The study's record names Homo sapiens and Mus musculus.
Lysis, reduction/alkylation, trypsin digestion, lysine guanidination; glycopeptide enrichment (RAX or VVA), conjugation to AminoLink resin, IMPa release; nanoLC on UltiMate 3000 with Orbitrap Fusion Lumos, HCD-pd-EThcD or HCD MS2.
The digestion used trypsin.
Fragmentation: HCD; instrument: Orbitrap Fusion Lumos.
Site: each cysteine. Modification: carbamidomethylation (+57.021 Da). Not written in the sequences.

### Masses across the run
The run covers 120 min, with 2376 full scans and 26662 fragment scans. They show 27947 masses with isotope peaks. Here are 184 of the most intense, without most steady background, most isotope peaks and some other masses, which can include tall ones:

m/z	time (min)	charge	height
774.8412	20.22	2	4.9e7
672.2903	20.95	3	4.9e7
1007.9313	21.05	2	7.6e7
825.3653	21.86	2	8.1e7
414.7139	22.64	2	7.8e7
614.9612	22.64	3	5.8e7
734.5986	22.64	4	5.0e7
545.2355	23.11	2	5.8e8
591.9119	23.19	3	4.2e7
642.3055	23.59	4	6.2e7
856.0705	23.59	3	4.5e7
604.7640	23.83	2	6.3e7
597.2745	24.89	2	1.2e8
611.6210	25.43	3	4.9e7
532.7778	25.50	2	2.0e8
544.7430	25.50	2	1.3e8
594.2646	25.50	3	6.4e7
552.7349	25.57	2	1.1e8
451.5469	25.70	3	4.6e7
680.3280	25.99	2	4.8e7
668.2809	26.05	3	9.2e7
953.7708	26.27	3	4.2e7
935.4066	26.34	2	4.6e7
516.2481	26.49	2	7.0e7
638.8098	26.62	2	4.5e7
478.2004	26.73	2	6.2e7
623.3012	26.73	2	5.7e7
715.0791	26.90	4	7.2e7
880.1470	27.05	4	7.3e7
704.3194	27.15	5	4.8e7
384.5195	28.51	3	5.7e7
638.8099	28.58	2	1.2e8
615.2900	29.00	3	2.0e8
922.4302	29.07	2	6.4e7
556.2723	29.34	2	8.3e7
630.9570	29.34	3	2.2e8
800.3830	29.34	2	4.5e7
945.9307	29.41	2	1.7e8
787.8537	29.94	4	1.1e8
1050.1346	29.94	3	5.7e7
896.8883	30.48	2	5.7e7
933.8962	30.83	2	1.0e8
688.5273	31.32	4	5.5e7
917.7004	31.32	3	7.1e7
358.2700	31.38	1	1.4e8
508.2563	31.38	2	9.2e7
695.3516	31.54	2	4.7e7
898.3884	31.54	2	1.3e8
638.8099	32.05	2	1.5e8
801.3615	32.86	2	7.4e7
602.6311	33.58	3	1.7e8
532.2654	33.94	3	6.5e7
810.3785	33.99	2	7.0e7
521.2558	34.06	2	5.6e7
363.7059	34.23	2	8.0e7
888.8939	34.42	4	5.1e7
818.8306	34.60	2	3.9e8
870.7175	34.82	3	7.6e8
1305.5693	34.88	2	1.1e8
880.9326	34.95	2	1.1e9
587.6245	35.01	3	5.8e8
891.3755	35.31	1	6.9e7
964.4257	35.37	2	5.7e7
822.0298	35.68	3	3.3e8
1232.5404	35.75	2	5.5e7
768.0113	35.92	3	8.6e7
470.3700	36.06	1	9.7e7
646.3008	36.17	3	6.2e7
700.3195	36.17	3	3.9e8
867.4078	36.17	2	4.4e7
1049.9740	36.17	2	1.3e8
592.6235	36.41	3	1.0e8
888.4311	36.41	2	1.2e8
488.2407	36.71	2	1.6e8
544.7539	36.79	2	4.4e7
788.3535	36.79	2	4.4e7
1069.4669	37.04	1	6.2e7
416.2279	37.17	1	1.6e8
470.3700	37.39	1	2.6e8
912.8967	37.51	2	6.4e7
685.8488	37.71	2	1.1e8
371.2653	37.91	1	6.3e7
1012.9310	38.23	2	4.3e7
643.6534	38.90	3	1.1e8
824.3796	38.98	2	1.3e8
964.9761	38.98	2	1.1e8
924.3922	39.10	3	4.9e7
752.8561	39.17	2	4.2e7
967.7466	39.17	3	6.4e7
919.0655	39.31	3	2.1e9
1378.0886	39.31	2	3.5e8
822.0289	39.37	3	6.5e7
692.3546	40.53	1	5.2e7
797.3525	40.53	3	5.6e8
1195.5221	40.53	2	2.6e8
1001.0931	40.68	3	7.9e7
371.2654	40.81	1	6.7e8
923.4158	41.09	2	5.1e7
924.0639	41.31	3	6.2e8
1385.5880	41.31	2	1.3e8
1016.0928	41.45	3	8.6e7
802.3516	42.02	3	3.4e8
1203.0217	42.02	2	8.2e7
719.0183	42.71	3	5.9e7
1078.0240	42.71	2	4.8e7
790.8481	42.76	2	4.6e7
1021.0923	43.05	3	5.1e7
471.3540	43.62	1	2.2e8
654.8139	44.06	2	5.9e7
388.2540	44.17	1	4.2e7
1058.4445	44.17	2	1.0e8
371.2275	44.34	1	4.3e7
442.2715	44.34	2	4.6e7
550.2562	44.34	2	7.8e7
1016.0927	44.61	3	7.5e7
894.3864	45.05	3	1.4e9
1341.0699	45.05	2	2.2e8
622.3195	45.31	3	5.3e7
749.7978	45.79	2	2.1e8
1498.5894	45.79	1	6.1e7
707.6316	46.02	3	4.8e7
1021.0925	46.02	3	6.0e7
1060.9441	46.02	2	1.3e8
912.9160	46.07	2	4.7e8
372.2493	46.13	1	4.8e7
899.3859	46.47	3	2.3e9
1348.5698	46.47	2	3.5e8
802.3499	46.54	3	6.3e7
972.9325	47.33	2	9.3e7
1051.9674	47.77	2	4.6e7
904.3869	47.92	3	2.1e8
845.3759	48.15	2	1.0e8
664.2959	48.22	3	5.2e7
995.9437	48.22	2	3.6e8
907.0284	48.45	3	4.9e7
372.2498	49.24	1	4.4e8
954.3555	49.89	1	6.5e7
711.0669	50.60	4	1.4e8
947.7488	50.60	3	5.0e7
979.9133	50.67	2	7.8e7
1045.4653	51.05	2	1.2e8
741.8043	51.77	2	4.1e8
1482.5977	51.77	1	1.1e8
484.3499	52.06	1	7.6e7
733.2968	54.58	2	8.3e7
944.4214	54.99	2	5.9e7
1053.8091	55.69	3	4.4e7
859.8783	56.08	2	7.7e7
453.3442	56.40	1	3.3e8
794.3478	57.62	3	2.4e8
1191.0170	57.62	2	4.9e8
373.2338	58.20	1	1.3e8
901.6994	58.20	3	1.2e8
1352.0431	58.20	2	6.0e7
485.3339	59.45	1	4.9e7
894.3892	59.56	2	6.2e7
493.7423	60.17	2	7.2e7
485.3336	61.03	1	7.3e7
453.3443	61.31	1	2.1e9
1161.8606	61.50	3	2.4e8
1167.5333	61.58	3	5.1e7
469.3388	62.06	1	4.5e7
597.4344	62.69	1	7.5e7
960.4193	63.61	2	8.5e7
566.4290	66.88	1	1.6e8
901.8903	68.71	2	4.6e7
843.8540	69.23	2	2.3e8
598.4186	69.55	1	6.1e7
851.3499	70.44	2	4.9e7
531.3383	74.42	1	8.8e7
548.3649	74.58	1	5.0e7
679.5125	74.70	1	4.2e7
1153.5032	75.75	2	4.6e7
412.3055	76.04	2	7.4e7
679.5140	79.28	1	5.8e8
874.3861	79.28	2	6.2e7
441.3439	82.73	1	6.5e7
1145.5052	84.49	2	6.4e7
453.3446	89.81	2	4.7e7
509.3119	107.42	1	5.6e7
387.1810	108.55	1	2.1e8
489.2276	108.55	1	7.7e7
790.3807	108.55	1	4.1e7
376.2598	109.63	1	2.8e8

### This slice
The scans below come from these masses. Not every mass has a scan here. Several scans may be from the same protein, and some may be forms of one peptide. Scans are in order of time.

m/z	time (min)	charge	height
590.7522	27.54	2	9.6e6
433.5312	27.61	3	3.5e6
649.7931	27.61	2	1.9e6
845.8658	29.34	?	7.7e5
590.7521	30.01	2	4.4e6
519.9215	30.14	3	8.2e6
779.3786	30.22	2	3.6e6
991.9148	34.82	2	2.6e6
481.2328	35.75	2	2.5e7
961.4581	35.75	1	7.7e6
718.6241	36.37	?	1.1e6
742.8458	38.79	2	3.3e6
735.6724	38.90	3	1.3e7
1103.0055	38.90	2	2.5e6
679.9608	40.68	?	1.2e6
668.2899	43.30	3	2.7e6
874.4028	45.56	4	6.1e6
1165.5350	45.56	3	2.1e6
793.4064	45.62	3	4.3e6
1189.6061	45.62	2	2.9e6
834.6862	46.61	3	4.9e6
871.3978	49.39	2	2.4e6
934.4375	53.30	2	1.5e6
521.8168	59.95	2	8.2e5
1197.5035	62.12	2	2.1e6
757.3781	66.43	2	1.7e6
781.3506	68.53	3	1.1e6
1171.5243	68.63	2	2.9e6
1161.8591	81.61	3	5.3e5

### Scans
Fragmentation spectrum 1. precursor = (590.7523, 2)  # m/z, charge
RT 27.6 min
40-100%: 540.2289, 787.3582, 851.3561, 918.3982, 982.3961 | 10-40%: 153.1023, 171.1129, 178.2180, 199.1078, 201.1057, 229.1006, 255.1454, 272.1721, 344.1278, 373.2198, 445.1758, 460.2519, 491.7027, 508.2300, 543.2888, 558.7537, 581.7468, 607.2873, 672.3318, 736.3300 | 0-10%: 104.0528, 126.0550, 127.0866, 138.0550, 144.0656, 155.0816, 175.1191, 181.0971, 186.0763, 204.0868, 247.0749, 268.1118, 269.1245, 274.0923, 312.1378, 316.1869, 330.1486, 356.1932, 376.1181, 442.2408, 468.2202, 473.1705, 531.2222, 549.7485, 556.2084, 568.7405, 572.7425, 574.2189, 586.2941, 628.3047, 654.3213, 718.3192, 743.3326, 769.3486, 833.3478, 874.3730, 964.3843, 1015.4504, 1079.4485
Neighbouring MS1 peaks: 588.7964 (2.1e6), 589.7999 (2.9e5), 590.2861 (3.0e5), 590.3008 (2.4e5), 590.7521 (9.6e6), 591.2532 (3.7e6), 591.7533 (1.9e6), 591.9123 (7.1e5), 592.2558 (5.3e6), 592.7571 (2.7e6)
Proposed sequence: TPMDEM(ox)STPR
Confidence in the match: high, 99%
Peaks accounted for: immonium M (104.0528) | a2 (171.1129) | y1 (175.1191) | b2-H2O (181.0971) | b2 (199.1078) | internal PM-CO (201.1057) | internal PM (229.1006) | internal MD (247.0749) | y2-NH3 (255.1454) | y2 (272.1721) | b3-H2O (312.1378) | b3 (330.1486) | internal PMD (344.1278) | y3-NH3 (356.1932) | y3 (373.2198) | internal MDE (376.1181) | y4-H2O (442.2408) | b4 (445.1758) | y4 (460.2519) | internal PMDE (473.1705) | y8++ (491.7027) | y9-CH4SO++ (508.2300) | y9-H2O++ (531.2222) | y9++ (540.2289) | y5-CH4SO (543.2888) | b5-H2O (556.2084) | precursor-CH4SO++ (558.7537) | b5 (574.2189) | precursor-H2O++ (581.7468) | y5 (607.2873) | y6-CH4SO (672.3318) | y6-H2O (718.3192) | y6 (736.3300) | y7-CH4SO (787.3582) | y7-H2O (833.3478) | y7 (851.3561) | y8-CH4SO (918.3982) | y8-H2O (964.3843) | y8 (982.3961) | y9-CH4SO (1015.4504) | y9 (1079.4485)

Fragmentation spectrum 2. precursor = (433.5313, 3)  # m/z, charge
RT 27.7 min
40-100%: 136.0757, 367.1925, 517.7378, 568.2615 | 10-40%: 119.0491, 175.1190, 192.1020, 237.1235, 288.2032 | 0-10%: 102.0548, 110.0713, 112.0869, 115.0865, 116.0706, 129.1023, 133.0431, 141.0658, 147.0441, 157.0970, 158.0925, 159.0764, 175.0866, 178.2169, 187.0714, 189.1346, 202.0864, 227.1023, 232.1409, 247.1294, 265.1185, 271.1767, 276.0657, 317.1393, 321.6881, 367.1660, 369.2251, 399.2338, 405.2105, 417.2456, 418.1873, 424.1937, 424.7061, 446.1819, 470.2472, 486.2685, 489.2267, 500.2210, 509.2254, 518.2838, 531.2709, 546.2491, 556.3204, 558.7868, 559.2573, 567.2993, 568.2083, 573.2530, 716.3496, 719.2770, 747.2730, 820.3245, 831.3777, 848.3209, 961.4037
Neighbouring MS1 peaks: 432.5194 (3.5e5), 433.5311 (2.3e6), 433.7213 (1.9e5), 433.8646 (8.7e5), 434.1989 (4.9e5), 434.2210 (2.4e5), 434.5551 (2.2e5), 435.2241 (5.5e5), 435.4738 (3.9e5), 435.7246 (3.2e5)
Proposed sequence: YTGEDCRELR
Confidence in the match: high, 99%
Peaks accounted for: immonium E (102.0548) | immonium R-NH3 (112.0869) | immonium C(cam) (133.0431) | immonium Y (136.0757) | internal TG-H2O (141.0658) | y1-NH3 (158.0925) | internal TG (159.0764) | y1 (175.1190) | internal GE (187.0714) | a2 (237.1235) | b2 (265.1185) | y2-NH3 (271.1767) | internal DC (276.0657) | y2 (288.2032) | internal CR (317.1393) | y5++ (367.1925) | y3-H2O (399.2338) | y3 (417.2456) | y6++ (424.7061) | internal CRE (446.1819) | y7++ (489.2267) | y8-NH3++ (509.2254) | y8++ (517.7378) | y4-NH3 (556.3204) | y9-H2O++ (559.2573) | y9++ (568.2615) | y5-NH3 (716.3496) | y6-NH3 (831.3777)

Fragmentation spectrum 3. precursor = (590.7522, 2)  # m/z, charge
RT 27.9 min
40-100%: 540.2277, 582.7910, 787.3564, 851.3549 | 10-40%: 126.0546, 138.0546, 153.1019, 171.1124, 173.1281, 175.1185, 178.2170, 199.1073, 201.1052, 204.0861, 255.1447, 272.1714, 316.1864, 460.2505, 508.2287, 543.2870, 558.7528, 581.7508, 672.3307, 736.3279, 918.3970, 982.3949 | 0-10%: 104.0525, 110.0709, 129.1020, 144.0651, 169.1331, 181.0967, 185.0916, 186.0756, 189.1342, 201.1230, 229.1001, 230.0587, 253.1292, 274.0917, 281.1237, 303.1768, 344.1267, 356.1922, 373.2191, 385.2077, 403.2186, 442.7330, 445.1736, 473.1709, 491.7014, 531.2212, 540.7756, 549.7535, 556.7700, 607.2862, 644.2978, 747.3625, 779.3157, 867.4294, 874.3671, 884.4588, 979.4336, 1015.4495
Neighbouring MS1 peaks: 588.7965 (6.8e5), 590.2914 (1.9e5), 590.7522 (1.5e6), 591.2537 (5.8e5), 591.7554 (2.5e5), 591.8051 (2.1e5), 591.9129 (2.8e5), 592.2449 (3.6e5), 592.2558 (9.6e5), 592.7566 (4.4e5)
Same precursor as scan 1 and at about the same time. The peaks in common include that scan's y3, y4, y5, y6, y7, y8, y8++ and y9++.
Proposed sequence: TPMDEM(ox)STPR
Confidence in the match: high, 99%
Peaks accounted for: immonium M (104.0525) | a2 (171.1124) | y1 (175.1185) | b2-H2O (181.0967) | b2 (199.1073) | y2-NH3 (255.1447) | y2 (272.1714) | internal PMD (344.1267) | y3-NH3 (356.1922) | y3 (373.2191) | b4 (445.1736) | y4 (460.2505) | internal PMDE (473.1709) | y8++ (491.7014) | y9-CH4SO++ (508.2287) | y9-H2O++ (531.2212) | y9++ (540.2277) | y5-CH4SO (543.2870) | precursor-CH4SO++ (558.7528) | precursor-H2O++ (581.7508) | y5 (607.2862) | y6-CH4SO (672.3307) | y6 (736.3279) | y7-CH4SO (787.3564) | y7 (851.3549) | y8-CH4SO (918.3970) | y8 (982.3949) | y9-CH4SO (1015.4495)

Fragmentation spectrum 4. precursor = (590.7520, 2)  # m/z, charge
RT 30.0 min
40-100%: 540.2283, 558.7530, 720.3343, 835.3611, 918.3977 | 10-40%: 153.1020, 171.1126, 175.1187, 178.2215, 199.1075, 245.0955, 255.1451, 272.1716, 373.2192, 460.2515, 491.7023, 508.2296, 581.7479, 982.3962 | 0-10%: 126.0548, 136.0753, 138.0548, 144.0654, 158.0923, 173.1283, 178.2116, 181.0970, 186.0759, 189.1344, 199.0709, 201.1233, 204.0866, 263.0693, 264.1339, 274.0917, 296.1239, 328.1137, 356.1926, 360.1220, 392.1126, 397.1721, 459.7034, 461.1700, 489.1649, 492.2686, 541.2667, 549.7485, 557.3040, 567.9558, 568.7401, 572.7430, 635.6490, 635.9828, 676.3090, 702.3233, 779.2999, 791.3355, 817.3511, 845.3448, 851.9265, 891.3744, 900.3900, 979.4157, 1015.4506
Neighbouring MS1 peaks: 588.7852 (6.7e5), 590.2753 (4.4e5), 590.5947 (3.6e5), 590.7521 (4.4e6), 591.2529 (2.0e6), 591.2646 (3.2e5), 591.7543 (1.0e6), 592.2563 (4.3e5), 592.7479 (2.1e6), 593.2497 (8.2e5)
Same precursor as scan 3, but 2 min later. A modification may sit on another residue here, which would move the fragments between the two sites. Shared peaks include scan 3's b2, y1, y2, y3, y4, y8, y8++ and y9++.
Proposed sequence: TPM(ox)DEMSTPR
Confidence in the match: high, 99%
Peaks accounted for: y1-NH3 (158.0923) | a2 (171.1126) | y1 (175.1187) | b2-H2O (181.0970) | b2 (199.1075) | internal PM(ox) (245.0955) | y2-NH3 (255.1451) | internal M(ox)D (263.0693) | y2 (272.1716) | y3-NH3 (356.1926) | internal PM(ox)D (360.1220) | y3 (373.2192) | internal M(ox)DE (392.1126) | b4-CH4SO (397.1721) | y8-CH4SO++ (459.7034) | y4 (460.2515) | b4 (461.1700) | internal PM(ox)DE (489.1649) | y8++ (491.7023) | y9-CH4SO++ (508.2296) | y9++ (540.2283) | precursor-CH4SO++ (558.7530) | precursor-H2O++ (581.7479) | y6-H2O (702.3233) | y6 (720.3343) | y7-H2O (817.3511) | y7 (835.3611) | y8-CH4SO (918.3977) | y8 (982.3962) | y9-CH4SO (1015.4506)

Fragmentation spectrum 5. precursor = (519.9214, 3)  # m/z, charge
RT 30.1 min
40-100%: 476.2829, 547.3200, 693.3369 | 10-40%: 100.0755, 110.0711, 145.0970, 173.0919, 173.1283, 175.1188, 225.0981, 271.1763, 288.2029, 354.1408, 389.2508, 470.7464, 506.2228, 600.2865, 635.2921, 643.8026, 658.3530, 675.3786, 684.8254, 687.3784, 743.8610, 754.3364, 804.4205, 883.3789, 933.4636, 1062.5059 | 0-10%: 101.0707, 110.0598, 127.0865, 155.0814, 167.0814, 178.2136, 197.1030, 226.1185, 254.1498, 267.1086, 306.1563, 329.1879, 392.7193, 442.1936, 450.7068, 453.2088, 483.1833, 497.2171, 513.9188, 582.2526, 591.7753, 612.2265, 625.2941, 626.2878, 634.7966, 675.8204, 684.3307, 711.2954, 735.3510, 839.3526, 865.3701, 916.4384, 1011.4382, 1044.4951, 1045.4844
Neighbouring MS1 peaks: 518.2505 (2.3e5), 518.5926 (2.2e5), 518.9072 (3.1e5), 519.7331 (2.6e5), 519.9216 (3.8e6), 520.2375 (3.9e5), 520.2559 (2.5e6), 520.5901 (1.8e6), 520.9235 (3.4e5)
Proposed sequence: ATVSHEEEQASTIR
Confidence in the match: high, 99%
Peaks accounted for: immonium Q (101.0707) | immonium H (110.0711) | a2 (145.0970) | b2-H2O (155.0814) | b2 (173.0919) | y1 (175.1188) | internal SH-CO (197.1030) | internal SH (225.0981) | b3-H2O (254.1498) | internal HE (267.1086) | y2-NH3 (271.1763) | y2 (288.2029) | y6-H2O++ (329.1879) | internal SHE (354.1408) | y3 (389.2508) | b8++ (442.1936) | internal VSHE (453.2088) | y4 (476.2829) | internal SHEE (483.1833) | b9-H2O++ (497.2171) | b9++ (506.2228) | precursor-H2O+++ (513.9188) | y5 (547.3200) | y10-NH3++ (591.7753) | y10++ (600.2865) | b6 (625.2941) | y11-H2O++ (634.7966) | y11-NH3++ (635.2921) | y11++ (643.8026) | y6-NH3 (658.3530) | y6 (675.3786) | y12-H2O++ (684.3307) | y12-NH3++ (684.8254) | y12++ (693.3369) | y13-NH3++ (735.3510) | y13++ (743.8610) | b7 (754.3364) | y7 (804.4205) | b8-H2O (865.3701) | b8 (883.3789) | y8-NH3 (916.4384) | y8 (933.4636) | b9 (1011.4382) | y9-H2O (1044.4951) | y9-NH3 (1045.4844) | y9 (1062.5059)

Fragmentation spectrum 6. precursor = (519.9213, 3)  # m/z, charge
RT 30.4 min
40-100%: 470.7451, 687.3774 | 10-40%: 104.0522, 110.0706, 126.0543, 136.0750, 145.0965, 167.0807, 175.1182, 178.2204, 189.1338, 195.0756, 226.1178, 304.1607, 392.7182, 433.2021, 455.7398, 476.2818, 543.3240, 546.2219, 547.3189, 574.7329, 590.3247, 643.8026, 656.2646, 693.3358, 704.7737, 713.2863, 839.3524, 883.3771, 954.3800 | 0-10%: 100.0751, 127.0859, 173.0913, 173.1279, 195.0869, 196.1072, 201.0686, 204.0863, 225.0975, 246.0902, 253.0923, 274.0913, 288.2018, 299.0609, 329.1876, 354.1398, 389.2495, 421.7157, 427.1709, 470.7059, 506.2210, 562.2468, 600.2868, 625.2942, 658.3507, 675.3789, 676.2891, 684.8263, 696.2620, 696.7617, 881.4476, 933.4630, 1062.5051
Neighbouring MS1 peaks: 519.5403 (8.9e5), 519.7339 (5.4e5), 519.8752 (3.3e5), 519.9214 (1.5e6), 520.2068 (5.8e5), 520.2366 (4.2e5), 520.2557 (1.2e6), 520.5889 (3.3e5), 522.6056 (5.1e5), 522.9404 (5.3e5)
Same precursor as scan 5 and at about the same time. The peaks in common include scan 5's y4, y5, y6, y8, y9, y10++, y11++ and y12++.
Proposed sequence: ATVSHEEEQASTIR
Confidence in the match: high, 99%
Peaks accounted for: immonium H (110.0706) | a2 (145.0965) | b2 (173.0913) | y1 (175.1182) | y2 (288.2018) | y6-H2O++ (329.1876) | internal SHE (354.1398) | y3 (389.2495) | y4 (476.2818) | b9++ (506.2210) | y5 (547.3189) | y10++ (600.2868) | b6 (625.2942) | y11++ (643.8026) | y6-NH3 (658.3507) | y6 (675.3789) | y12-NH3++ (684.8263) | y12++ (693.3358) | b8 (883.3771) | y8 (933.4630) | y9 (1062.5051)

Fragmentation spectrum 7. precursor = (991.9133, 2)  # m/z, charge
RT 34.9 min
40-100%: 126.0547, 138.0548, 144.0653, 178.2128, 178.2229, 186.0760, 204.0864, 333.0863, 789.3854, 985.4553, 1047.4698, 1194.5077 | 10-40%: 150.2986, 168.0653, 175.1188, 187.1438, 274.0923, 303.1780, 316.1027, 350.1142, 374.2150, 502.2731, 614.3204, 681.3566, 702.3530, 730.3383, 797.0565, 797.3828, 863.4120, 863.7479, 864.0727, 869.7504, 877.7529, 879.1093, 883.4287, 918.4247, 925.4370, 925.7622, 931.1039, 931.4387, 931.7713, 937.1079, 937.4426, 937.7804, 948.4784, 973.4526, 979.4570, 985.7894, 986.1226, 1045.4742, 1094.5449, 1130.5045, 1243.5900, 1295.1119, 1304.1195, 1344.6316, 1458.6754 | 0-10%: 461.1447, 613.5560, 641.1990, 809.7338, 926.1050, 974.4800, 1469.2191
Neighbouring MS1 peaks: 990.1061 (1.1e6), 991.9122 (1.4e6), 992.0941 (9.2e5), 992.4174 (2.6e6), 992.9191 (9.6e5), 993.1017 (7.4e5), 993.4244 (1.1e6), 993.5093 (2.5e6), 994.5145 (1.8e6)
Proposed sequence: CGDQNTLM(ox)EESAEQAQR
Confidence in the match: high, 99%
Peaks accounted for: y1 (175.1188) | y2 (303.1780) | b3 (333.0863) | y3 (374.2150) | b4 (461.1447) | y4 (502.2731) | y6 (702.3530) | y7 (789.3854) | y8 (918.4247) | y9 (1047.4698) | y10-CH4SO (1130.5045) | y10 (1194.5077) | y11-CH4SO (1243.5900) | y12-CH4SO (1344.6316) | y13-CH4SO (1458.6754)

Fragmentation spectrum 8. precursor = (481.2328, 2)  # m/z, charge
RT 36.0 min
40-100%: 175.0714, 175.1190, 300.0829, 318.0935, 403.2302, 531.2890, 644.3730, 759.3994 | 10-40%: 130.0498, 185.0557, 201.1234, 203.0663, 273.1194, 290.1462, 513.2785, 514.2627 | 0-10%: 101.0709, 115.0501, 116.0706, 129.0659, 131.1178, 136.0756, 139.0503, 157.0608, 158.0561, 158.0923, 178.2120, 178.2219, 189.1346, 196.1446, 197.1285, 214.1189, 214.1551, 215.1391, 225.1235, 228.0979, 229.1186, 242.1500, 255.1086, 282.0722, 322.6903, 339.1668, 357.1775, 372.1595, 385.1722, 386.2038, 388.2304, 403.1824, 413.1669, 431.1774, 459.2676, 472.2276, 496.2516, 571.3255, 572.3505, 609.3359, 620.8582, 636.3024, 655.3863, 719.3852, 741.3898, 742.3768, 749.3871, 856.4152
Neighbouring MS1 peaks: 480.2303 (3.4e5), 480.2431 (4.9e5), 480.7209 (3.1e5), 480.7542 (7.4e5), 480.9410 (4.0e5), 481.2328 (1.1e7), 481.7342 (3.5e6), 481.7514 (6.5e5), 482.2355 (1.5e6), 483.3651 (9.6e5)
Proposed sequence: DSDLQLDR
Confidence in the match: high, 99%
Peaks accounted for: immonium Q (101.0709) | y1-NH3 (158.0923) | a2 (175.0714) | y1 (175.1190) | b2-H2O (185.0557) | internal DL-CO (201.1234) | b2 (203.0663) | internal LQ-CO (214.1551) | internal DL (229.1186) | internal LQ (242.1500) | y2-NH3 (273.1194) | y2 (290.1462) | b3-H2O (300.0829) | b3 (318.0935) | y5++ (322.6903) | internal DLQ (357.1775) | y3-NH3 (386.2038) | a4 (403.1824) | y3 (403.2302) | b4-H2O (413.1669) | b4 (431.1774) | precursor-H2O++ (472.2276) | y4-H2O (513.2785) | y4-NH3 (514.2627) | y4 (531.2890) | y5 (644.3730) | y6-H2O (741.3898) | y6-NH3 (742.3768) | y6 (759.3994)

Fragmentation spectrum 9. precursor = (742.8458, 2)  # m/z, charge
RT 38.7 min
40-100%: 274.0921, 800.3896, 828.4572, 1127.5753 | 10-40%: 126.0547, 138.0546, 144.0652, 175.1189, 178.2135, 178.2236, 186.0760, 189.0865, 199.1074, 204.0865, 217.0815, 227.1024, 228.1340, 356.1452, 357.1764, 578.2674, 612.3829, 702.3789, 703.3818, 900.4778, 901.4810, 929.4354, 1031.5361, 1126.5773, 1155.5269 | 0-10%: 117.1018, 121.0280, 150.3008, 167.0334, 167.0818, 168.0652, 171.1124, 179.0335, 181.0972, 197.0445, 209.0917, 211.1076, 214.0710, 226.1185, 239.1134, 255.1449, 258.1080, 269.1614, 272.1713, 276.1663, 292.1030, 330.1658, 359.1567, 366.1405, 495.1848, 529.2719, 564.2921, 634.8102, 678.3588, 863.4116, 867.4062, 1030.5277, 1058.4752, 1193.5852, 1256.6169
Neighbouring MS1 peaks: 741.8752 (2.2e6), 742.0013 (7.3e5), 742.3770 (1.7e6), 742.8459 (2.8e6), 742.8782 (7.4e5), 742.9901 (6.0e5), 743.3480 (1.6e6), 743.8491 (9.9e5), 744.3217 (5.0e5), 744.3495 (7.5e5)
Proposed sequence: SELPEEPSSPQER
Confidence in the match: high, 99%
Peaks accounted for: y1 (175.1189) | a2 (189.0865) | b2 (217.0815) | b3 (330.1658) | internal PEE (356.1452) | y4 (529.2719) | y10++ (578.2674) | y11++ (634.8102) | y7 (800.3896) | y8 (929.4354) | y9 (1058.4752) | y10 (1155.5269)

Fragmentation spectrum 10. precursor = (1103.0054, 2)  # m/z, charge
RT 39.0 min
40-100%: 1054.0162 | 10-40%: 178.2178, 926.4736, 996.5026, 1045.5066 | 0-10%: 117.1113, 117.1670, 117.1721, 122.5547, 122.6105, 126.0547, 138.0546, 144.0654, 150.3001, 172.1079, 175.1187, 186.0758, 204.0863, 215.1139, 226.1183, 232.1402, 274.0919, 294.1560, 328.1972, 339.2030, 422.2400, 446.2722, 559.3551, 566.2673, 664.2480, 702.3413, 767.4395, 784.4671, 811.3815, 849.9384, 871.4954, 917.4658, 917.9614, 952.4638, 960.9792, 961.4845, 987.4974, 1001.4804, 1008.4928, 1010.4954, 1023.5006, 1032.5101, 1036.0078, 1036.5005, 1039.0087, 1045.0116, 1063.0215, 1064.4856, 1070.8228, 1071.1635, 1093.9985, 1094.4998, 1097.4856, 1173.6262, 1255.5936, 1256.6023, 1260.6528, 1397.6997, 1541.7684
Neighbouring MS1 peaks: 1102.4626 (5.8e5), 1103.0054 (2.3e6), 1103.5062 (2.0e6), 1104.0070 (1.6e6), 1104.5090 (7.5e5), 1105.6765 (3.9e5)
Proposed sequence: DAS(ph)PGRGSHSQSSSPGALTLGR
Confidence in the match: high, 98%
Peaks accounted for: y1 (175.1187) | y2-NH3 (215.1139) | internal PGA (226.1183) | y2 (232.1402) | y3-NH3 (328.1972) | internal PGAL (339.2030) | y4 (446.2722) | y5 (559.3551) | b6-H3PO4 (566.2673) | b6 (664.2480) | y8-NH3 (767.4395) | y8 (784.4671) | y9 (871.4954) | y19-H2O++ (917.4658) | y19-NH3++ (917.9614) | y19++ (926.4736) | y20-H3PO4++ (960.9792) | y20-H3PO4++ M+1 (961.4845) | y21-H3PO4++ (996.5026) | precursor-H3PO4++ (1054.0162) | precursor-H2O++ (1093.9985) | precursor-NH3++ (1094.4998) | y12 (1173.6262) | y13 (1260.6528) | y14 (1397.6997) | y16 (1541.7684)

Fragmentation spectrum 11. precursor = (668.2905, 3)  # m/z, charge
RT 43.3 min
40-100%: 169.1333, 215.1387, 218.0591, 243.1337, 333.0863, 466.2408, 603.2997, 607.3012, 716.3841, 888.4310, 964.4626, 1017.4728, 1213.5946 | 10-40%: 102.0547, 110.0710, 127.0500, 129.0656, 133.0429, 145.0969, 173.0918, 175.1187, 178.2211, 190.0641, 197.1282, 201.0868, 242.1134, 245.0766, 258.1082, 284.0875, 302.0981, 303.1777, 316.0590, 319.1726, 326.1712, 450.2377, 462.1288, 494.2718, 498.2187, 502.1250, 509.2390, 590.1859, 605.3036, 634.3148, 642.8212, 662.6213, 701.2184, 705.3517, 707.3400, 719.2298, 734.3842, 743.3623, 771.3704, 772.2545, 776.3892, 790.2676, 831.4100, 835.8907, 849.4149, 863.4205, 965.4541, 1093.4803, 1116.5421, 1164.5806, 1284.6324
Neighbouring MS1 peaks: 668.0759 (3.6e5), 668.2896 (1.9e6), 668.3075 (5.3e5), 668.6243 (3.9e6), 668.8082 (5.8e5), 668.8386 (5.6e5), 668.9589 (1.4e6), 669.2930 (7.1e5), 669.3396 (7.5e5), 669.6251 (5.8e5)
Proposed sequence: CGDEGAEAPVEGDIHYQR
Confidence in the match: high, 99%
Peaks accounted for: immonium E (102.0547) | immonium H (110.0710) | internal GA (129.0656) | a1 (133.0429) | internal PV-CO (169.1333) | internal AE-CO (173.0918) | y1 (175.1187) | a2 (190.0641) | internal PV (197.1282) | internal AE (201.0868) | b2 (218.0591) | internal DE (245.0766) | internal EGA (258.1082) | internal GDE-H2O (284.0875) | internal GDE (302.0981) | y2 (303.1777) | internal PVE (326.1712) | b3 (333.0863) | b4 (462.1288) | y3 (466.2408) | internal PVEGD (498.2187) | y8++ (509.2390) | b6 (590.1859) | y4 (603.2997) | y10++ (607.3012) | y11++ (642.8212) | b7-H2O (701.2184) | y12++ (707.3400) | y5 (716.3841) | b7 (719.2298) | y14++ (771.3704) | b8-H2O (772.2545) | b8 (790.2676) | y6 (831.4100) | y15++ (835.8907) | y7 (888.4310) | y8 (1017.4728) | y9 (1116.5421) | y10 (1213.5946) | y11 (1284.6324)

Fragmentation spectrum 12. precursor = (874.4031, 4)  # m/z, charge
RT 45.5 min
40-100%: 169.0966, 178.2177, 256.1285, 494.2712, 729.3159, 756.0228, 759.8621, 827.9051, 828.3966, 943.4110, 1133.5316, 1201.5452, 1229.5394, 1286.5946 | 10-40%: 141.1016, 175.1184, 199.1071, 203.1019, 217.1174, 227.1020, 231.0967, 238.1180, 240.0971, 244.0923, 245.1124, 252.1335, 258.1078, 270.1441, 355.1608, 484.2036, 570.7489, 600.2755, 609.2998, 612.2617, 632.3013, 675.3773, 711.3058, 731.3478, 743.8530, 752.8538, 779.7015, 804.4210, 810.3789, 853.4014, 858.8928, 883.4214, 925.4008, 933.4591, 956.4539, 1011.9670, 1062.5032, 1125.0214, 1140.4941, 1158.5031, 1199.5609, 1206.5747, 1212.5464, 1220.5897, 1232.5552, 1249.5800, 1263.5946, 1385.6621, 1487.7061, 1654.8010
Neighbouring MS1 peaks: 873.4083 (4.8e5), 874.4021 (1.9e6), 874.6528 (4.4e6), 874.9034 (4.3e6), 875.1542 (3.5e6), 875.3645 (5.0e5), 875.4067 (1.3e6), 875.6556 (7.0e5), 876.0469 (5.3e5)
Against scan 5, this peptide measures about 1936.84 Da heavier. Recurring here: that scan's y1, y6, y7, y8, y9 and y13++.
Proposed sequence: EQRGEEVDQSAPEQEQPATVSHEEEQASTIR
Confidence in the match: high, 99%
Peaks accounted for: internal AP-CO (141.1016) | internal AP (169.0966) | y1 (175.1184) | internal PE-CO (199.1071) | internal PE (227.1020) | internal SAP-H2O (238.1180) | b2-H2O (240.0971) | internal DQ (244.0923) | internal PAT-H2O (252.1335) | internal SAP (256.1285) | b2 (258.1078) | internal PAT (270.1441) | internal PEQ (355.1608) | internal PEQE (484.2036) | b10-H2O++ (570.7489) | b5 (600.2755) | internal PEQEQ (612.2617) | y6 (675.3773) | b6-H2O (711.3058) | b6 (729.3159) | y13++ (743.8530) | y20+++ (756.0228) | y21+++ (779.7015) | y7 (804.4210) | b7-H2O (810.3789) | y15++ (827.9051) | y16-NH3++ (883.4214) | b8-H2O (925.4008) | y8 (933.4591) | b8 (943.4110) | y17++ (956.4539) | y18-NH3++ (1011.9670) | y9 (1062.5032) | y20-NH3++ (1125.0214) | y20++ (1133.5316) | b10-H2O (1140.4941) | b10 (1158.5031) | y10 (1199.5609) | a11 (1201.5452) | b11 (1229.5394) | y11 (1286.5946) | y12 (1385.6621) | y15 (1654.8010)

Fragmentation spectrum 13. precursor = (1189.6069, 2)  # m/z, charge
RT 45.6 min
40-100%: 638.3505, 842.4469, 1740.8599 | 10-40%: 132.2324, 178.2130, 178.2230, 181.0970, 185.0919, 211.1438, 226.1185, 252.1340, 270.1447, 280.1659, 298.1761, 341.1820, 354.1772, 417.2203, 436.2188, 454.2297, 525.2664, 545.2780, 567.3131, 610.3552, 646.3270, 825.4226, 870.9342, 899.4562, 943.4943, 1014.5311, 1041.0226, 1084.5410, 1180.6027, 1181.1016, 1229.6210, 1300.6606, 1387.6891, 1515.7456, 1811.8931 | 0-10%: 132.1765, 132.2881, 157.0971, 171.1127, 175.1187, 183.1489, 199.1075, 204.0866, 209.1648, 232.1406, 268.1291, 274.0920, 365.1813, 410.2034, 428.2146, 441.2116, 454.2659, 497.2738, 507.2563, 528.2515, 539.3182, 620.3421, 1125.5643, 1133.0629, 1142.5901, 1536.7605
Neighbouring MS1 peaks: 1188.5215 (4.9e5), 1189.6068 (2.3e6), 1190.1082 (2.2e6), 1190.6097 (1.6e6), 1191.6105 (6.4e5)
Proposed sequence: LPSPTAAPQQSASQATPVTQGQGR
Confidence in the match: high, 99%
Peaks accounted for: internal PS-CO (157.0971) | internal PT-CO (171.1127) | y1 (175.1187) | internal PT-H2O (181.0970) | a2 (183.1489) | internal PS (185.0919) | internal PT (199.1075) | b2 (211.1438) | internal PQ (226.1185) | y2 (232.1406) | internal PTA-H2O (252.1340) | internal PTA (270.1447) | b3-H2O (280.1659) | b3 (298.1761) | internal PTAA (341.1820) | internal PQQ (354.1772) | y4 (417.2203) | internal PQQS (441.2116) | internal PSPTA (454.2297) | internal PSPTAA (525.2664) | y5-NH3 (528.2515) | a6 (539.3182) | y5 (545.2780) | b6 (567.3131) | a7 (610.3552) | b7-H2O (620.3421) | b7 (638.3505) | y6 (646.3270) | y8-NH3 (825.4226) | y8 (842.4469) | y17++ (870.9342) | y9 (943.4943) | y10 (1014.5311) | y21++ (1041.0226) | y22++ (1084.5410) | y11-NH3 (1125.5643) | y23++ (1133.0629) | y11 (1142.5901) | precursor-H2O++ (1180.6027) | precursor-NH3++ (1181.1016) | y12 (1229.6210) | y13 (1300.6606) | y14 (1387.6891) | y15 (1515.7456) | b16 (1536.7605) | y17 (1740.8599) | y18 (1811.8931)

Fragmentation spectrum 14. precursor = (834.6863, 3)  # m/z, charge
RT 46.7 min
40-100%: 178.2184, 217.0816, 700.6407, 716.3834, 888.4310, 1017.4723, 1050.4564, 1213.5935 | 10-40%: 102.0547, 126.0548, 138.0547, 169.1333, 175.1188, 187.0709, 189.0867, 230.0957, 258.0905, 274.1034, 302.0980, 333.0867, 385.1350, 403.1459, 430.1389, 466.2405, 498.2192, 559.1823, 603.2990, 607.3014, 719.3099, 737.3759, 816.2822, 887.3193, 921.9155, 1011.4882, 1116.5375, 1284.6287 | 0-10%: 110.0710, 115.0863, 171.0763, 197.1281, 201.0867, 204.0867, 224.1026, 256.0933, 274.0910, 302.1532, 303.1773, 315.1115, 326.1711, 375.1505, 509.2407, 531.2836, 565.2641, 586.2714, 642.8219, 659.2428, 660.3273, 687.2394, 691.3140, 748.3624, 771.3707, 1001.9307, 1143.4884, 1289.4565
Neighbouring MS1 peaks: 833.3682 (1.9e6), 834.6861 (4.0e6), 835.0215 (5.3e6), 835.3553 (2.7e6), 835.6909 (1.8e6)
Against scan 11, this peptide measures about 499.19 Da heavier. Recurring here: that scan's y8, y8++, y9, y10, y10++, y11, y11++ and y14++. Moved by the same mass: that scan's b8 to 1289.4565 (b13 here).
Proposed sequence: SEGEPCGDEGAEAPVEGDIHYQR
Confidence in the match: high, 99%
Peaks accounted for: immonium E (102.0547) | immonium H (110.0710) | internal PV-CO (169.1333) | y1 (175.1188) | internal EG (187.0709) | a2 (189.0867) | internal PV (197.1281) | internal AE (201.0867) | b2 (217.0816) | internal PC-CO (230.0957) | b3-H2O (256.0933) | internal PC (258.0905) | b3 (274.1034) | internal GDE (302.0980) | y4++ (302.1532) | y2 (303.1773) | internal PCG (315.1115) | internal PVE (326.1711) | internal CGD (333.0867) | a4 (375.1505) | b4-H2O (385.1350) | b4 (403.1459) | internal PCGD (430.1389) | y3 (466.2405) | internal PVEGD (498.2192) | y8++ (509.2407) | internal PCGDE (559.1823) | y4-NH3 (586.2714) | y4 (603.2990) | y10++ (607.3014) | y11++ (642.8219) | y5 (716.3834) | y14++ (771.3707) | y7 (888.4310) | y17++ (921.9155) | y18++ (1001.9307) | y8 (1017.4723) | y19++ (1050.4564) | y9 (1116.5375) | y21++ (1143.4884) | y10 (1213.5935) | y11 (1284.6287) | b13 (1289.4565)

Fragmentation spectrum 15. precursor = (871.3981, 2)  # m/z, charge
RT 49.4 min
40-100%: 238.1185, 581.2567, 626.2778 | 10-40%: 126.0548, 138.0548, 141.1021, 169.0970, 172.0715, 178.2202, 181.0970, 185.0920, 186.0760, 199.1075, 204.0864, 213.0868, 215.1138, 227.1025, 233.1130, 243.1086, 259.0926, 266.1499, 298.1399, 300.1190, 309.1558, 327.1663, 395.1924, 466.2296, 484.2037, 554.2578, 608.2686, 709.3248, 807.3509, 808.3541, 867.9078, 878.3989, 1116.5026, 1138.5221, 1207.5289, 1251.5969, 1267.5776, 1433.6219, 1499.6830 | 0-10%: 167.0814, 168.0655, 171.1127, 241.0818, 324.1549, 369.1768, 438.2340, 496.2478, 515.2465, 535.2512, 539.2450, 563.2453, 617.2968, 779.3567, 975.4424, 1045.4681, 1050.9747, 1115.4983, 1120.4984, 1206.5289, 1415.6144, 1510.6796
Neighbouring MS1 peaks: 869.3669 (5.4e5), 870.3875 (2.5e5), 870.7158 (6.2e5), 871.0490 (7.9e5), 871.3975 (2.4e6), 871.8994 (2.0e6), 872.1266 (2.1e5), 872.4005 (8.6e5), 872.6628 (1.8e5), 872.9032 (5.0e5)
Proposed sequence: GGGAPPSGGASSGPTIEEVD
Confidence in the match: fairly high, 90%
Peaks accounted for: b3 (172.0715) | a4 (215.1138) | y2 (233.1130) | b4 (243.1086) | b10 (709.3248) | b15-H2O (1120.4984) | b16 (1251.5969) | y16 (1499.6830)

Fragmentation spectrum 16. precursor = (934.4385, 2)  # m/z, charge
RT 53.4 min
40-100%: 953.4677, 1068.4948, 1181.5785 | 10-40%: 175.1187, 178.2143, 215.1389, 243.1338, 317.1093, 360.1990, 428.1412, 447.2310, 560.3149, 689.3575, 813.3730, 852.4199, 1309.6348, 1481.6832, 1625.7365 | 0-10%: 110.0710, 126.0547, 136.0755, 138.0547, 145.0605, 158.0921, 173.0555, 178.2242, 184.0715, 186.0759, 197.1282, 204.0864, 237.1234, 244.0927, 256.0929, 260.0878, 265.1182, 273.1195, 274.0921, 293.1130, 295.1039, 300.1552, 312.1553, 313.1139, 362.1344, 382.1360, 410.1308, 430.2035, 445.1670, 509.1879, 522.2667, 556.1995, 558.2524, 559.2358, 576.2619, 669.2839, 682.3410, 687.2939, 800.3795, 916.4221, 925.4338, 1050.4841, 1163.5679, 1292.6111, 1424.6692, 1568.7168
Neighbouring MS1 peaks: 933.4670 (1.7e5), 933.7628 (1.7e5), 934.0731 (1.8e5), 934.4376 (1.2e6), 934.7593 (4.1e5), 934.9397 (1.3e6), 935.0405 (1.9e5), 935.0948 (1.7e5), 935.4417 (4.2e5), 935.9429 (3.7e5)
Proposed sequence: IEGSGDQIDTYELSGGAR
Confidence in the match: high, 99%
Peaks accounted for: immonium Y (136.0755) | internal GS (145.0605) | y1-NH3 (158.0921) | internal GD (173.0555) | y1 (175.1187) | a2 (215.1389) | internal TY-CO (237.1234) | b2 (243.1338) | internal DQ (244.0927) | internal SGD (260.0878) | internal TY (265.1182) | internal SGGA (273.1195) | internal YE (293.1130) | b3 (300.1552) | internal GSGD (317.1093) | y4 (360.1990) | y5-NH3 (430.2035) | y5 (447.2310) | internal DTYE (509.1879) | b6 (559.2358) | y6 (560.3149) | b7-H2O (669.2839) | b7 (687.2939) | y7 (689.3575) | b8 (800.3795) | y16++ (813.3730) | y8 (852.4199) | precursor-H2O++ (925.4338) | y9 (953.4677) | y10-H2O (1050.4841) | y10 (1068.4948) | y11-H2O (1163.5679) | y11 (1181.5785) | y12-NH3 (1292.6111) | y12 (1309.6348) | y13 (1424.6692) | y14 (1481.6832) | y15 (1568.7168) | y16 (1625.7365)

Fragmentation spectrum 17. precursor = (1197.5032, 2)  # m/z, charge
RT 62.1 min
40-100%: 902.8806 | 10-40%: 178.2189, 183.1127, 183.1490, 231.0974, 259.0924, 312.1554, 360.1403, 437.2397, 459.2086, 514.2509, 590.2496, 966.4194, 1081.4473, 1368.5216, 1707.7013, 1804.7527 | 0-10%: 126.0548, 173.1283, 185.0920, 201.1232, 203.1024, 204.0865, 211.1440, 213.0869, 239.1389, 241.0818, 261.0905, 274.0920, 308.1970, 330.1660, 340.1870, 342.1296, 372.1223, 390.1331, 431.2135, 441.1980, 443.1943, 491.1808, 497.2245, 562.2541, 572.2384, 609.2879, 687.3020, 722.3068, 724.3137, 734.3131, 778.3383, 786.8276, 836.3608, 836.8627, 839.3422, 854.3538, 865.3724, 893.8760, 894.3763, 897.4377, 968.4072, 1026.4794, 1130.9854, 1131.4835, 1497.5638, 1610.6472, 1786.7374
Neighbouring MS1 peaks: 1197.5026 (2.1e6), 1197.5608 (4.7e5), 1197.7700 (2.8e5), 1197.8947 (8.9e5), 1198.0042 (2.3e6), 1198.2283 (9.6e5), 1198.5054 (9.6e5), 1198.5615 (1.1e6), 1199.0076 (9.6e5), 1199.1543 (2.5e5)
Proposed sequence: VTEEMPPLEGDDDTSRMEEVD
Confidence in the match: high, 99%
Peaks accounted for: a2 (173.1283) | b2-H2O (183.1127) | internal PL-CO (183.1490) | b2 (201.1232) | internal TE-CO (203.1024) | internal PL (211.1440) | internal TE-H2O (213.0869) | internal TE (231.0974) | internal EE-H2O (241.0818) | internal EE (259.0924) | internal EM (261.0905) | internal PPL (308.1970) | b3-H2O (312.1554) | b3 (330.1660) | internal PLE (340.1870) | internal TEE-H2O (342.1296) | internal TEE (360.1403) | internal EEM-H2O (372.1223) | internal EEM (390.1331) | a4 (431.2135) | internal PPLE (437.2397) | b4-H2O (441.1980) | b4 (459.2086) | internal TEEM (491.1808) | a5 (562.2541) | b5-H2O (572.2384) | b5 (590.2496) | internal PPLEGD (609.2879) | b6 (687.3020) | y6 (778.3383) | y15++ (854.3538) | y7 (865.3724) | y16-H2O++ (893.8760) | y16-H2O++ M+1 (894.3763) | b8 (897.4377) | y16++ (902.8806) | y8 (966.4194) | y17++ (968.4072) | b9 (1026.4794) | y9 (1081.4473) | b20++ (1130.9854) | b20++ M+1 (1131.4835) | y12 (1368.5216) | y13 (1497.5638) | y14 (1610.6472) | y15 (1707.7013) | y16-H2O (1786.7374) | y16 (1804.7527)

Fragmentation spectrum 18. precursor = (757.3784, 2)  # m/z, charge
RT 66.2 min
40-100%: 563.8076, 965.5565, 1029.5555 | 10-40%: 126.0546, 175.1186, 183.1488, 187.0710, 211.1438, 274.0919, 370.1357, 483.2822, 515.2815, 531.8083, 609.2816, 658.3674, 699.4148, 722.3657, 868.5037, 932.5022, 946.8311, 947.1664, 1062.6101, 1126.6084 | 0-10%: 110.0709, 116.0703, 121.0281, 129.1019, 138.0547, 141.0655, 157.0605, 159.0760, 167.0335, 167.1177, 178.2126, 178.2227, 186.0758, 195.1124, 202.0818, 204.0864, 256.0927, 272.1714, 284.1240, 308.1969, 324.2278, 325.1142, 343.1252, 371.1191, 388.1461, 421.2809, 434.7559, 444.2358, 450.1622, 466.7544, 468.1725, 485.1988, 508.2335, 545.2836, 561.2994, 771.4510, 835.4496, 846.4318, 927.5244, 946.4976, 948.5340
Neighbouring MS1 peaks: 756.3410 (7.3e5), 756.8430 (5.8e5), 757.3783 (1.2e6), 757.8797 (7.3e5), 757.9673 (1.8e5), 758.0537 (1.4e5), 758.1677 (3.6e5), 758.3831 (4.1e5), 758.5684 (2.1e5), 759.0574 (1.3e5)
Proposed sequence: ADSNPPPLLTWM(ox)R
Confidence in the match: fairly high, 90%
Could also be: ADSNPPPLLTW(ox)MR [very low, 5%]
Too few site-determining ions to place the modification firmly.
Peaks accounted for (top candidate): a2 (159.0760) | internal PP-CO (167.1177) | y1 (175.1186) | internal PL-CO (183.1488) | b2 (187.0710) | internal PP (195.1124) | internal SN (202.0818) | internal PL (211.1438) | b3-H2O (256.0927) | internal PPL (308.1969) | internal PLL (324.2278) | b4-H2O (370.1357) | b4-NH3 (371.1191) | b4 (388.1461) | internal PPLL (421.2809) | y7-CH4SO++ (434.7559) | y3-CH4SO (444.2358) | y7++ (466.7544) | b5-NH3 (468.1725) | y8-CH4SO++ (483.2822) | b5 (485.1988) | y3 (508.2335) | y8++ (515.2815) | y9-CH4SO++ (531.8083) | y4-CH4SO (545.2836) | y9++ (563.8076) | y4 (609.2816) | y5-CH4SO (658.3674) | y5 (722.3657) | y6-CH4SO (771.4510) | y6 (835.4496) | y7-CH4SO (868.5037) | y7 (932.5022) | y8-CH4SO (965.5565) | y8 (1029.5555) | y9-CH4SO (1062.6101) | y9 (1126.6084)

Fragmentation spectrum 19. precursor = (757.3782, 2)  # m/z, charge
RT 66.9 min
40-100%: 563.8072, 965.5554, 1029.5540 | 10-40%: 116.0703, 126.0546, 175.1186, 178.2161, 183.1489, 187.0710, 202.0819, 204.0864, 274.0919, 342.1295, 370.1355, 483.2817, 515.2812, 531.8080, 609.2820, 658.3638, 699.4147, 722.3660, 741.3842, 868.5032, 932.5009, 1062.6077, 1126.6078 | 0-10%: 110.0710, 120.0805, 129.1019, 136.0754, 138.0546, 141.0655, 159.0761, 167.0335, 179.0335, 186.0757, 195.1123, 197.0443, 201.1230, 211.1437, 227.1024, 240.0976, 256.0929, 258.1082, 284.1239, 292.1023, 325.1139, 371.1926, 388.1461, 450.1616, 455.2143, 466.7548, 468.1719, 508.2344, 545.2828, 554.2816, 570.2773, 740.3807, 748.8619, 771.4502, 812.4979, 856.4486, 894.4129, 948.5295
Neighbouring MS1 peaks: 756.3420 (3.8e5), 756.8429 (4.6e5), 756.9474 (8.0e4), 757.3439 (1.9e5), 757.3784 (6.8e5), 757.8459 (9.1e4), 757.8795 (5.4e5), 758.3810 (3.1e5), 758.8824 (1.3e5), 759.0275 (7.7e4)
The same precursor as scan 18. Shared peaks include that scan's y4, y5, y7, y7++, y8, y8++, y9 and y9++.
Proposed sequence: ADSNPPPLLTWM(ox)R
Confidence in the match: fairly high, 90%
Could also be: ADSNPPPLLTW(ox)MR [very low, 5%]
Too few site-determining ions to place the modification firmly.
Peaks accounted for (top candidate): a2 (159.0761) | y1 (175.1186) | b2 (187.0710) | b3-H2O (256.0929) | b4-H2O (370.1355) | b4 (388.1461) | y7++ (466.7548) | b5-NH3 (468.1719) | y8-CH4SO++ (483.2817) | y3 (508.2344) | y8++ (515.2812) | y9-CH4SO++ (531.8080) | y4-CH4SO (545.2828) | y9++ (563.8072) | y4 (609.2820) | y5-CH4SO (658.3638) | y5 (722.3660) | precursor-NH3++ (748.8619) | y6-CH4SO (771.4502) | y7-CH4SO (868.5032) | y7 (932.5009) | y8-CH4SO (965.5554) | y8 (1029.5540) | y9-CH4SO (1062.6077) | y9 (1126.6078)

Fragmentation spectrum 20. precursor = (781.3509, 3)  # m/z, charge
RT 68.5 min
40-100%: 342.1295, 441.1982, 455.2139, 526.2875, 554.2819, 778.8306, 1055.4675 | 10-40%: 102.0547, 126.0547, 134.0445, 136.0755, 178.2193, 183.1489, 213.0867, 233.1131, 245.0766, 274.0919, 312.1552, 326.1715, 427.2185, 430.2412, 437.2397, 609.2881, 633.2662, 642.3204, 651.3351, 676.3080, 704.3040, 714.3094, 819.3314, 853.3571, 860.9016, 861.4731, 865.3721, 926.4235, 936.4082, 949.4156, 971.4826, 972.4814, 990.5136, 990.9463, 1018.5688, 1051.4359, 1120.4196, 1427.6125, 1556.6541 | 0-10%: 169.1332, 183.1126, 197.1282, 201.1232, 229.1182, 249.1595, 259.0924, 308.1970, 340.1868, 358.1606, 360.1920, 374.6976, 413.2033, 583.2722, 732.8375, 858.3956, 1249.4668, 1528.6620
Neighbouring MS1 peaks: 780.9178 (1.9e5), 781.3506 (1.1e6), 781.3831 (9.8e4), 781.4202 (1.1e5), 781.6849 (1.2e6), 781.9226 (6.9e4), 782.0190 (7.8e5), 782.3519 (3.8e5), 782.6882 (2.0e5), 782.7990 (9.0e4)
Proposed sequence: VPDEIPPLEGDEDASRMEEVD
Confidence in the match: fairly high, 95%
Peaks accounted for: immonium E (102.0547) | y1 (134.0445) | a2 (169.1332) | b2 (197.1282) | y2 (233.1131) | internal IPP (308.1970) | b3 (312.1552) | internal EIP (340.1868) | internal PDE (342.1295) | internal DEI (358.1606) | a4 (413.2033) | internal EIPP (437.2397) | b4 (441.1982) | internal PDEI (455.2139) | a5 (526.2875) | b5 (554.2819) | internal PPLEGD (609.2881) | b6 (651.3351) | b16++ (860.9016) | b8 (861.4731) | y7 (865.3721) | b17++ (926.4235) | y8 (936.4082) | b9 (990.5136) | b18++ (990.9463) | y9 (1051.4359) | b19++ (1055.4675)

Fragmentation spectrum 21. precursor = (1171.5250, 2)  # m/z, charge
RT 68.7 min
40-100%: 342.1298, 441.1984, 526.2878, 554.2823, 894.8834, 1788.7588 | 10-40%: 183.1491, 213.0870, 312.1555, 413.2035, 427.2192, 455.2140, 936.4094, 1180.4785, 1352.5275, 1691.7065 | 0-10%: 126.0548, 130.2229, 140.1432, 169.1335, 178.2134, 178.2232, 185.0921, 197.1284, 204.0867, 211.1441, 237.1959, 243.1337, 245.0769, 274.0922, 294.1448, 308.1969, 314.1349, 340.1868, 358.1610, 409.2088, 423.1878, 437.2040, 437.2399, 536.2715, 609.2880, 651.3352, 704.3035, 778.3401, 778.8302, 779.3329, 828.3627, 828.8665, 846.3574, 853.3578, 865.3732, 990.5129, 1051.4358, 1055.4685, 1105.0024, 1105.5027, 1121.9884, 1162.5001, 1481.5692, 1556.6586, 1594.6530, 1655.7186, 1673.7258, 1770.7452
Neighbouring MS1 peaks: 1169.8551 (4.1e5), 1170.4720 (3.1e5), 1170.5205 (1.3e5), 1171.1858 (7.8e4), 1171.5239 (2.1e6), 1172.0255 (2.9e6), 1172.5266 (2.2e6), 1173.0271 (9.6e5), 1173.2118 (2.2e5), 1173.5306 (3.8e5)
Same neutral mass as scan 20, in a different charge state and at about the same time. The peaks in common include that scan's b4, b5, b6, b9, b19++, y7, y8 and y9.
Proposed sequence: VPDEIPPLEGDEDASRMEEVD
Confidence in the match: high, 99%
Peaks accounted for: a2 (169.1335) | internal IP-CO (183.1491) | internal PD-CO (185.0921) | b2 (197.1284) | internal IP (211.1441) | internal PD (213.0870) | internal EI (243.1337) | internal DE (245.0769) | b3-H2O (294.1448) | internal IPP (308.1969) | b3 (312.1555) | internal EIP (340.1868) | internal PDE (342.1298) | internal DEI (358.1610) | a4 (413.2035) | b4-H2O (423.1878) | internal EIPP (437.2399) | b4 (441.1984) | internal PDEI (455.2140) | a5 (526.2878) | b5-H2O (536.2715) | b5 (554.2823) | internal PPLEGD (609.2880) | b6 (651.3352) | y6 (778.3401) | y15++ (846.3574) | y7 (865.3732) | y16++ (894.8834) | y8 (936.4094) | b9 (990.5129) | y9 (1051.4358) | b19++ (1055.4685) | b20++ (1105.0024) | b20++ M+1 (1105.5027) | y20++ (1121.9884) | y10 (1180.4785) | y12 (1352.5275) | y13 (1481.5692) | y14 (1594.6530) | y15 (1691.7065) | y16-H2O (1770.7452) | y16 (1788.7588)

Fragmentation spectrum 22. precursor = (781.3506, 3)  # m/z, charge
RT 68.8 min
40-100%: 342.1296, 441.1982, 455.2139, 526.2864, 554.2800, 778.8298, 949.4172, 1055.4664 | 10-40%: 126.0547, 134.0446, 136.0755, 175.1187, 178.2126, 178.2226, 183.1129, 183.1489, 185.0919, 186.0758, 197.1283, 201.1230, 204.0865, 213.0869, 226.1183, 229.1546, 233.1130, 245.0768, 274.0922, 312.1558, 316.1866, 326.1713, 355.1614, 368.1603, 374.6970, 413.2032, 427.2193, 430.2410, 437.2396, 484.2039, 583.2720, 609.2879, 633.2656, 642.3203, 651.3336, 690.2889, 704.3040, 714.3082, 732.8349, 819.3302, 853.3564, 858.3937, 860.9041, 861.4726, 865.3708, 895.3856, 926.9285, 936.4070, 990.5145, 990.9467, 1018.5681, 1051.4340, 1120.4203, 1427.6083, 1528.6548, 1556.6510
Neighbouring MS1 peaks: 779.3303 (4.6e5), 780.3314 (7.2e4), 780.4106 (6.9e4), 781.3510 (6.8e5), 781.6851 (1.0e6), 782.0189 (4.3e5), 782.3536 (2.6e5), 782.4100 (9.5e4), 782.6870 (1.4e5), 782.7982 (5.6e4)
Same precursor as scan 20 and at about the same time. Recurring here: that scan's b16++, b18++, b19++, y1, y2, y7, y8 and y9.
Proposed sequence: VPDEIPPLEGDEDASRMEEVD
Confidence in the match: fairly high, 95%
Peaks accounted for: y1 (134.0446) | b2 (197.1283) | y2 (233.1130) | b3 (312.1558) | internal PDE (342.1296) | a4 (413.2032) | internal EIPP (437.2396) | b4 (441.1982) | internal PDEI (455.2139) | a5 (526.2864) | b5 (554.2800) | internal PPLEGD (609.2879) | b6 (651.3336) | b16++ (860.9041) | b8 (861.4726) | y7 (865.3708) | y8 (936.4070) | b9 (990.5145) | b18++ (990.9467) | y9 (1051.4340) | b19++ (1055.4664)

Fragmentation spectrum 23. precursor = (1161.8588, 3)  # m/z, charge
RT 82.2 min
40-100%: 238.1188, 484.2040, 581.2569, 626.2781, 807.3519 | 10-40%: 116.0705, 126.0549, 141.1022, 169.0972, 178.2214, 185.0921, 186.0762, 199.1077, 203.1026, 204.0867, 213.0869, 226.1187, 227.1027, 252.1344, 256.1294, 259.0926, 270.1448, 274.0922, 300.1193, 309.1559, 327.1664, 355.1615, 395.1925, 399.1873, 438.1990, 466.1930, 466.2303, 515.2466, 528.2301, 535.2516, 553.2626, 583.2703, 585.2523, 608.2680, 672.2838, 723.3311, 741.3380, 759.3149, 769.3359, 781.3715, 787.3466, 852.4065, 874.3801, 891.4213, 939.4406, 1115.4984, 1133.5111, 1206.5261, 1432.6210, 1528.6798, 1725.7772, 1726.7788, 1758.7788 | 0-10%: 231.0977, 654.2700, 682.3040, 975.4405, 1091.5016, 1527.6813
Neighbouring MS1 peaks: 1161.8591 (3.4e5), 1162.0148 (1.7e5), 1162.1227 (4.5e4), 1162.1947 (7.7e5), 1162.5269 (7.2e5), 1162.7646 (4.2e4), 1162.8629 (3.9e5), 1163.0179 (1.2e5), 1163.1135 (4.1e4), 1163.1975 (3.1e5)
Proposed sequence: unknown

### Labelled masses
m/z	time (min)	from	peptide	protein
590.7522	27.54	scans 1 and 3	TPMDEM(ox)STPR	MAP1B
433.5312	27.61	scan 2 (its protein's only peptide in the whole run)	YTGEDCRELR	TNR (rests on one peptide)
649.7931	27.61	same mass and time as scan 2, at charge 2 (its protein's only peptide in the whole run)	YTGEDCRELR	TNR (rests on one peptide)
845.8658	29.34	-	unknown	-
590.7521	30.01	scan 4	TPM(ox)DEMSTPR	MAP1B
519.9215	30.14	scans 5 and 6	ATVSHEEEQASTIR	Epb41l3
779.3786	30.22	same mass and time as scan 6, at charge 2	ATVSHEEEQASTIR	Epb41l3
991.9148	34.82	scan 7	CGDQNTLM(ox)EESAEQAQR	DNM1
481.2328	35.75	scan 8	DSDLQLDR	TUBB
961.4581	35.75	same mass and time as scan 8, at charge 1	DSDLQLDR	TUBB
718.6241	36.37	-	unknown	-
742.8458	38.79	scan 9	SELPEEPSSPQER	Map2
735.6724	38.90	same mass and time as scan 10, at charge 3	DAS(ph)PGRGSHSQSSSPGALTLGR	Syn1
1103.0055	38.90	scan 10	DAS(ph)PGRGSHSQSSSPGALTLGR	Syn1
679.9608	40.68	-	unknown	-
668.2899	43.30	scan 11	CGDEGAEAPVEGDIHYQR	Slc32a1
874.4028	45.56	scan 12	EQRGEEVDQSAPEQEQPATVSHEEEQASTIR	Epb41l3
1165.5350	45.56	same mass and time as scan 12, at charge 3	EQRGEEVDQSAPEQEQPATVSHEEEQASTIR	Epb41l3
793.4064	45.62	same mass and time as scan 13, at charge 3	LPSPTAAPQQSASQATPVTQGQGR	Syn1
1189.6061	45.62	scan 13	LPSPTAAPQQSASQATPVTQGQGR	Syn1
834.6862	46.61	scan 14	SEGEPCGDEGAEAPVEGDIHYQR	Slc32a1
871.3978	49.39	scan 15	GGGAPPSGGASSGPTIEEVD	HSPA8
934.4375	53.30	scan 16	IEGSGDQIDTYELSGGAR	DNM1
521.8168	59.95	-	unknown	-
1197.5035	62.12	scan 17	VTEEMPPLEGDDDTSRMEEVD	HSP90AA1
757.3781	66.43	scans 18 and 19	ADSNPPPLLTWM(ox)R (site uncertain)	MAG
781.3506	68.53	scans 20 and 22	VPDEIPPLEGDEDASRMEEVD	HSP90AB1 (or a close relative)
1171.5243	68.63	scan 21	VPDEIPPLEGDEDASRMEEVD	HSP90AB1 (or a close relative)
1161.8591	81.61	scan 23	unknown	-

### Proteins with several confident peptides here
- Scans 5, 6 and 12: 2 peptides of Band 4.1-like protein 3 (Epb41l3, Q9WV92, Mus musculus). These scans cover residues 747-777 of its 929 residues.
- Scans 7 and 16: 2 peptides of Dynamin-1 (DNM1, Q05193, Homo sapiens). These scans cover residues 344-361 and 708-724 of its 864 residues.
- Scans 10 and 13: 2 peptides of Synapsin-1 (Syn1, O88935, Mus musculus). These scans cover residues 425-446 and 508-531 of its 706 residues.
- Scans 11 and 14: 2 peptides of Vesicular inhibitory amino acid transporter (Slc32a1, O35633, Mus musculus). These scans cover residues 65-87 of its 525 residues.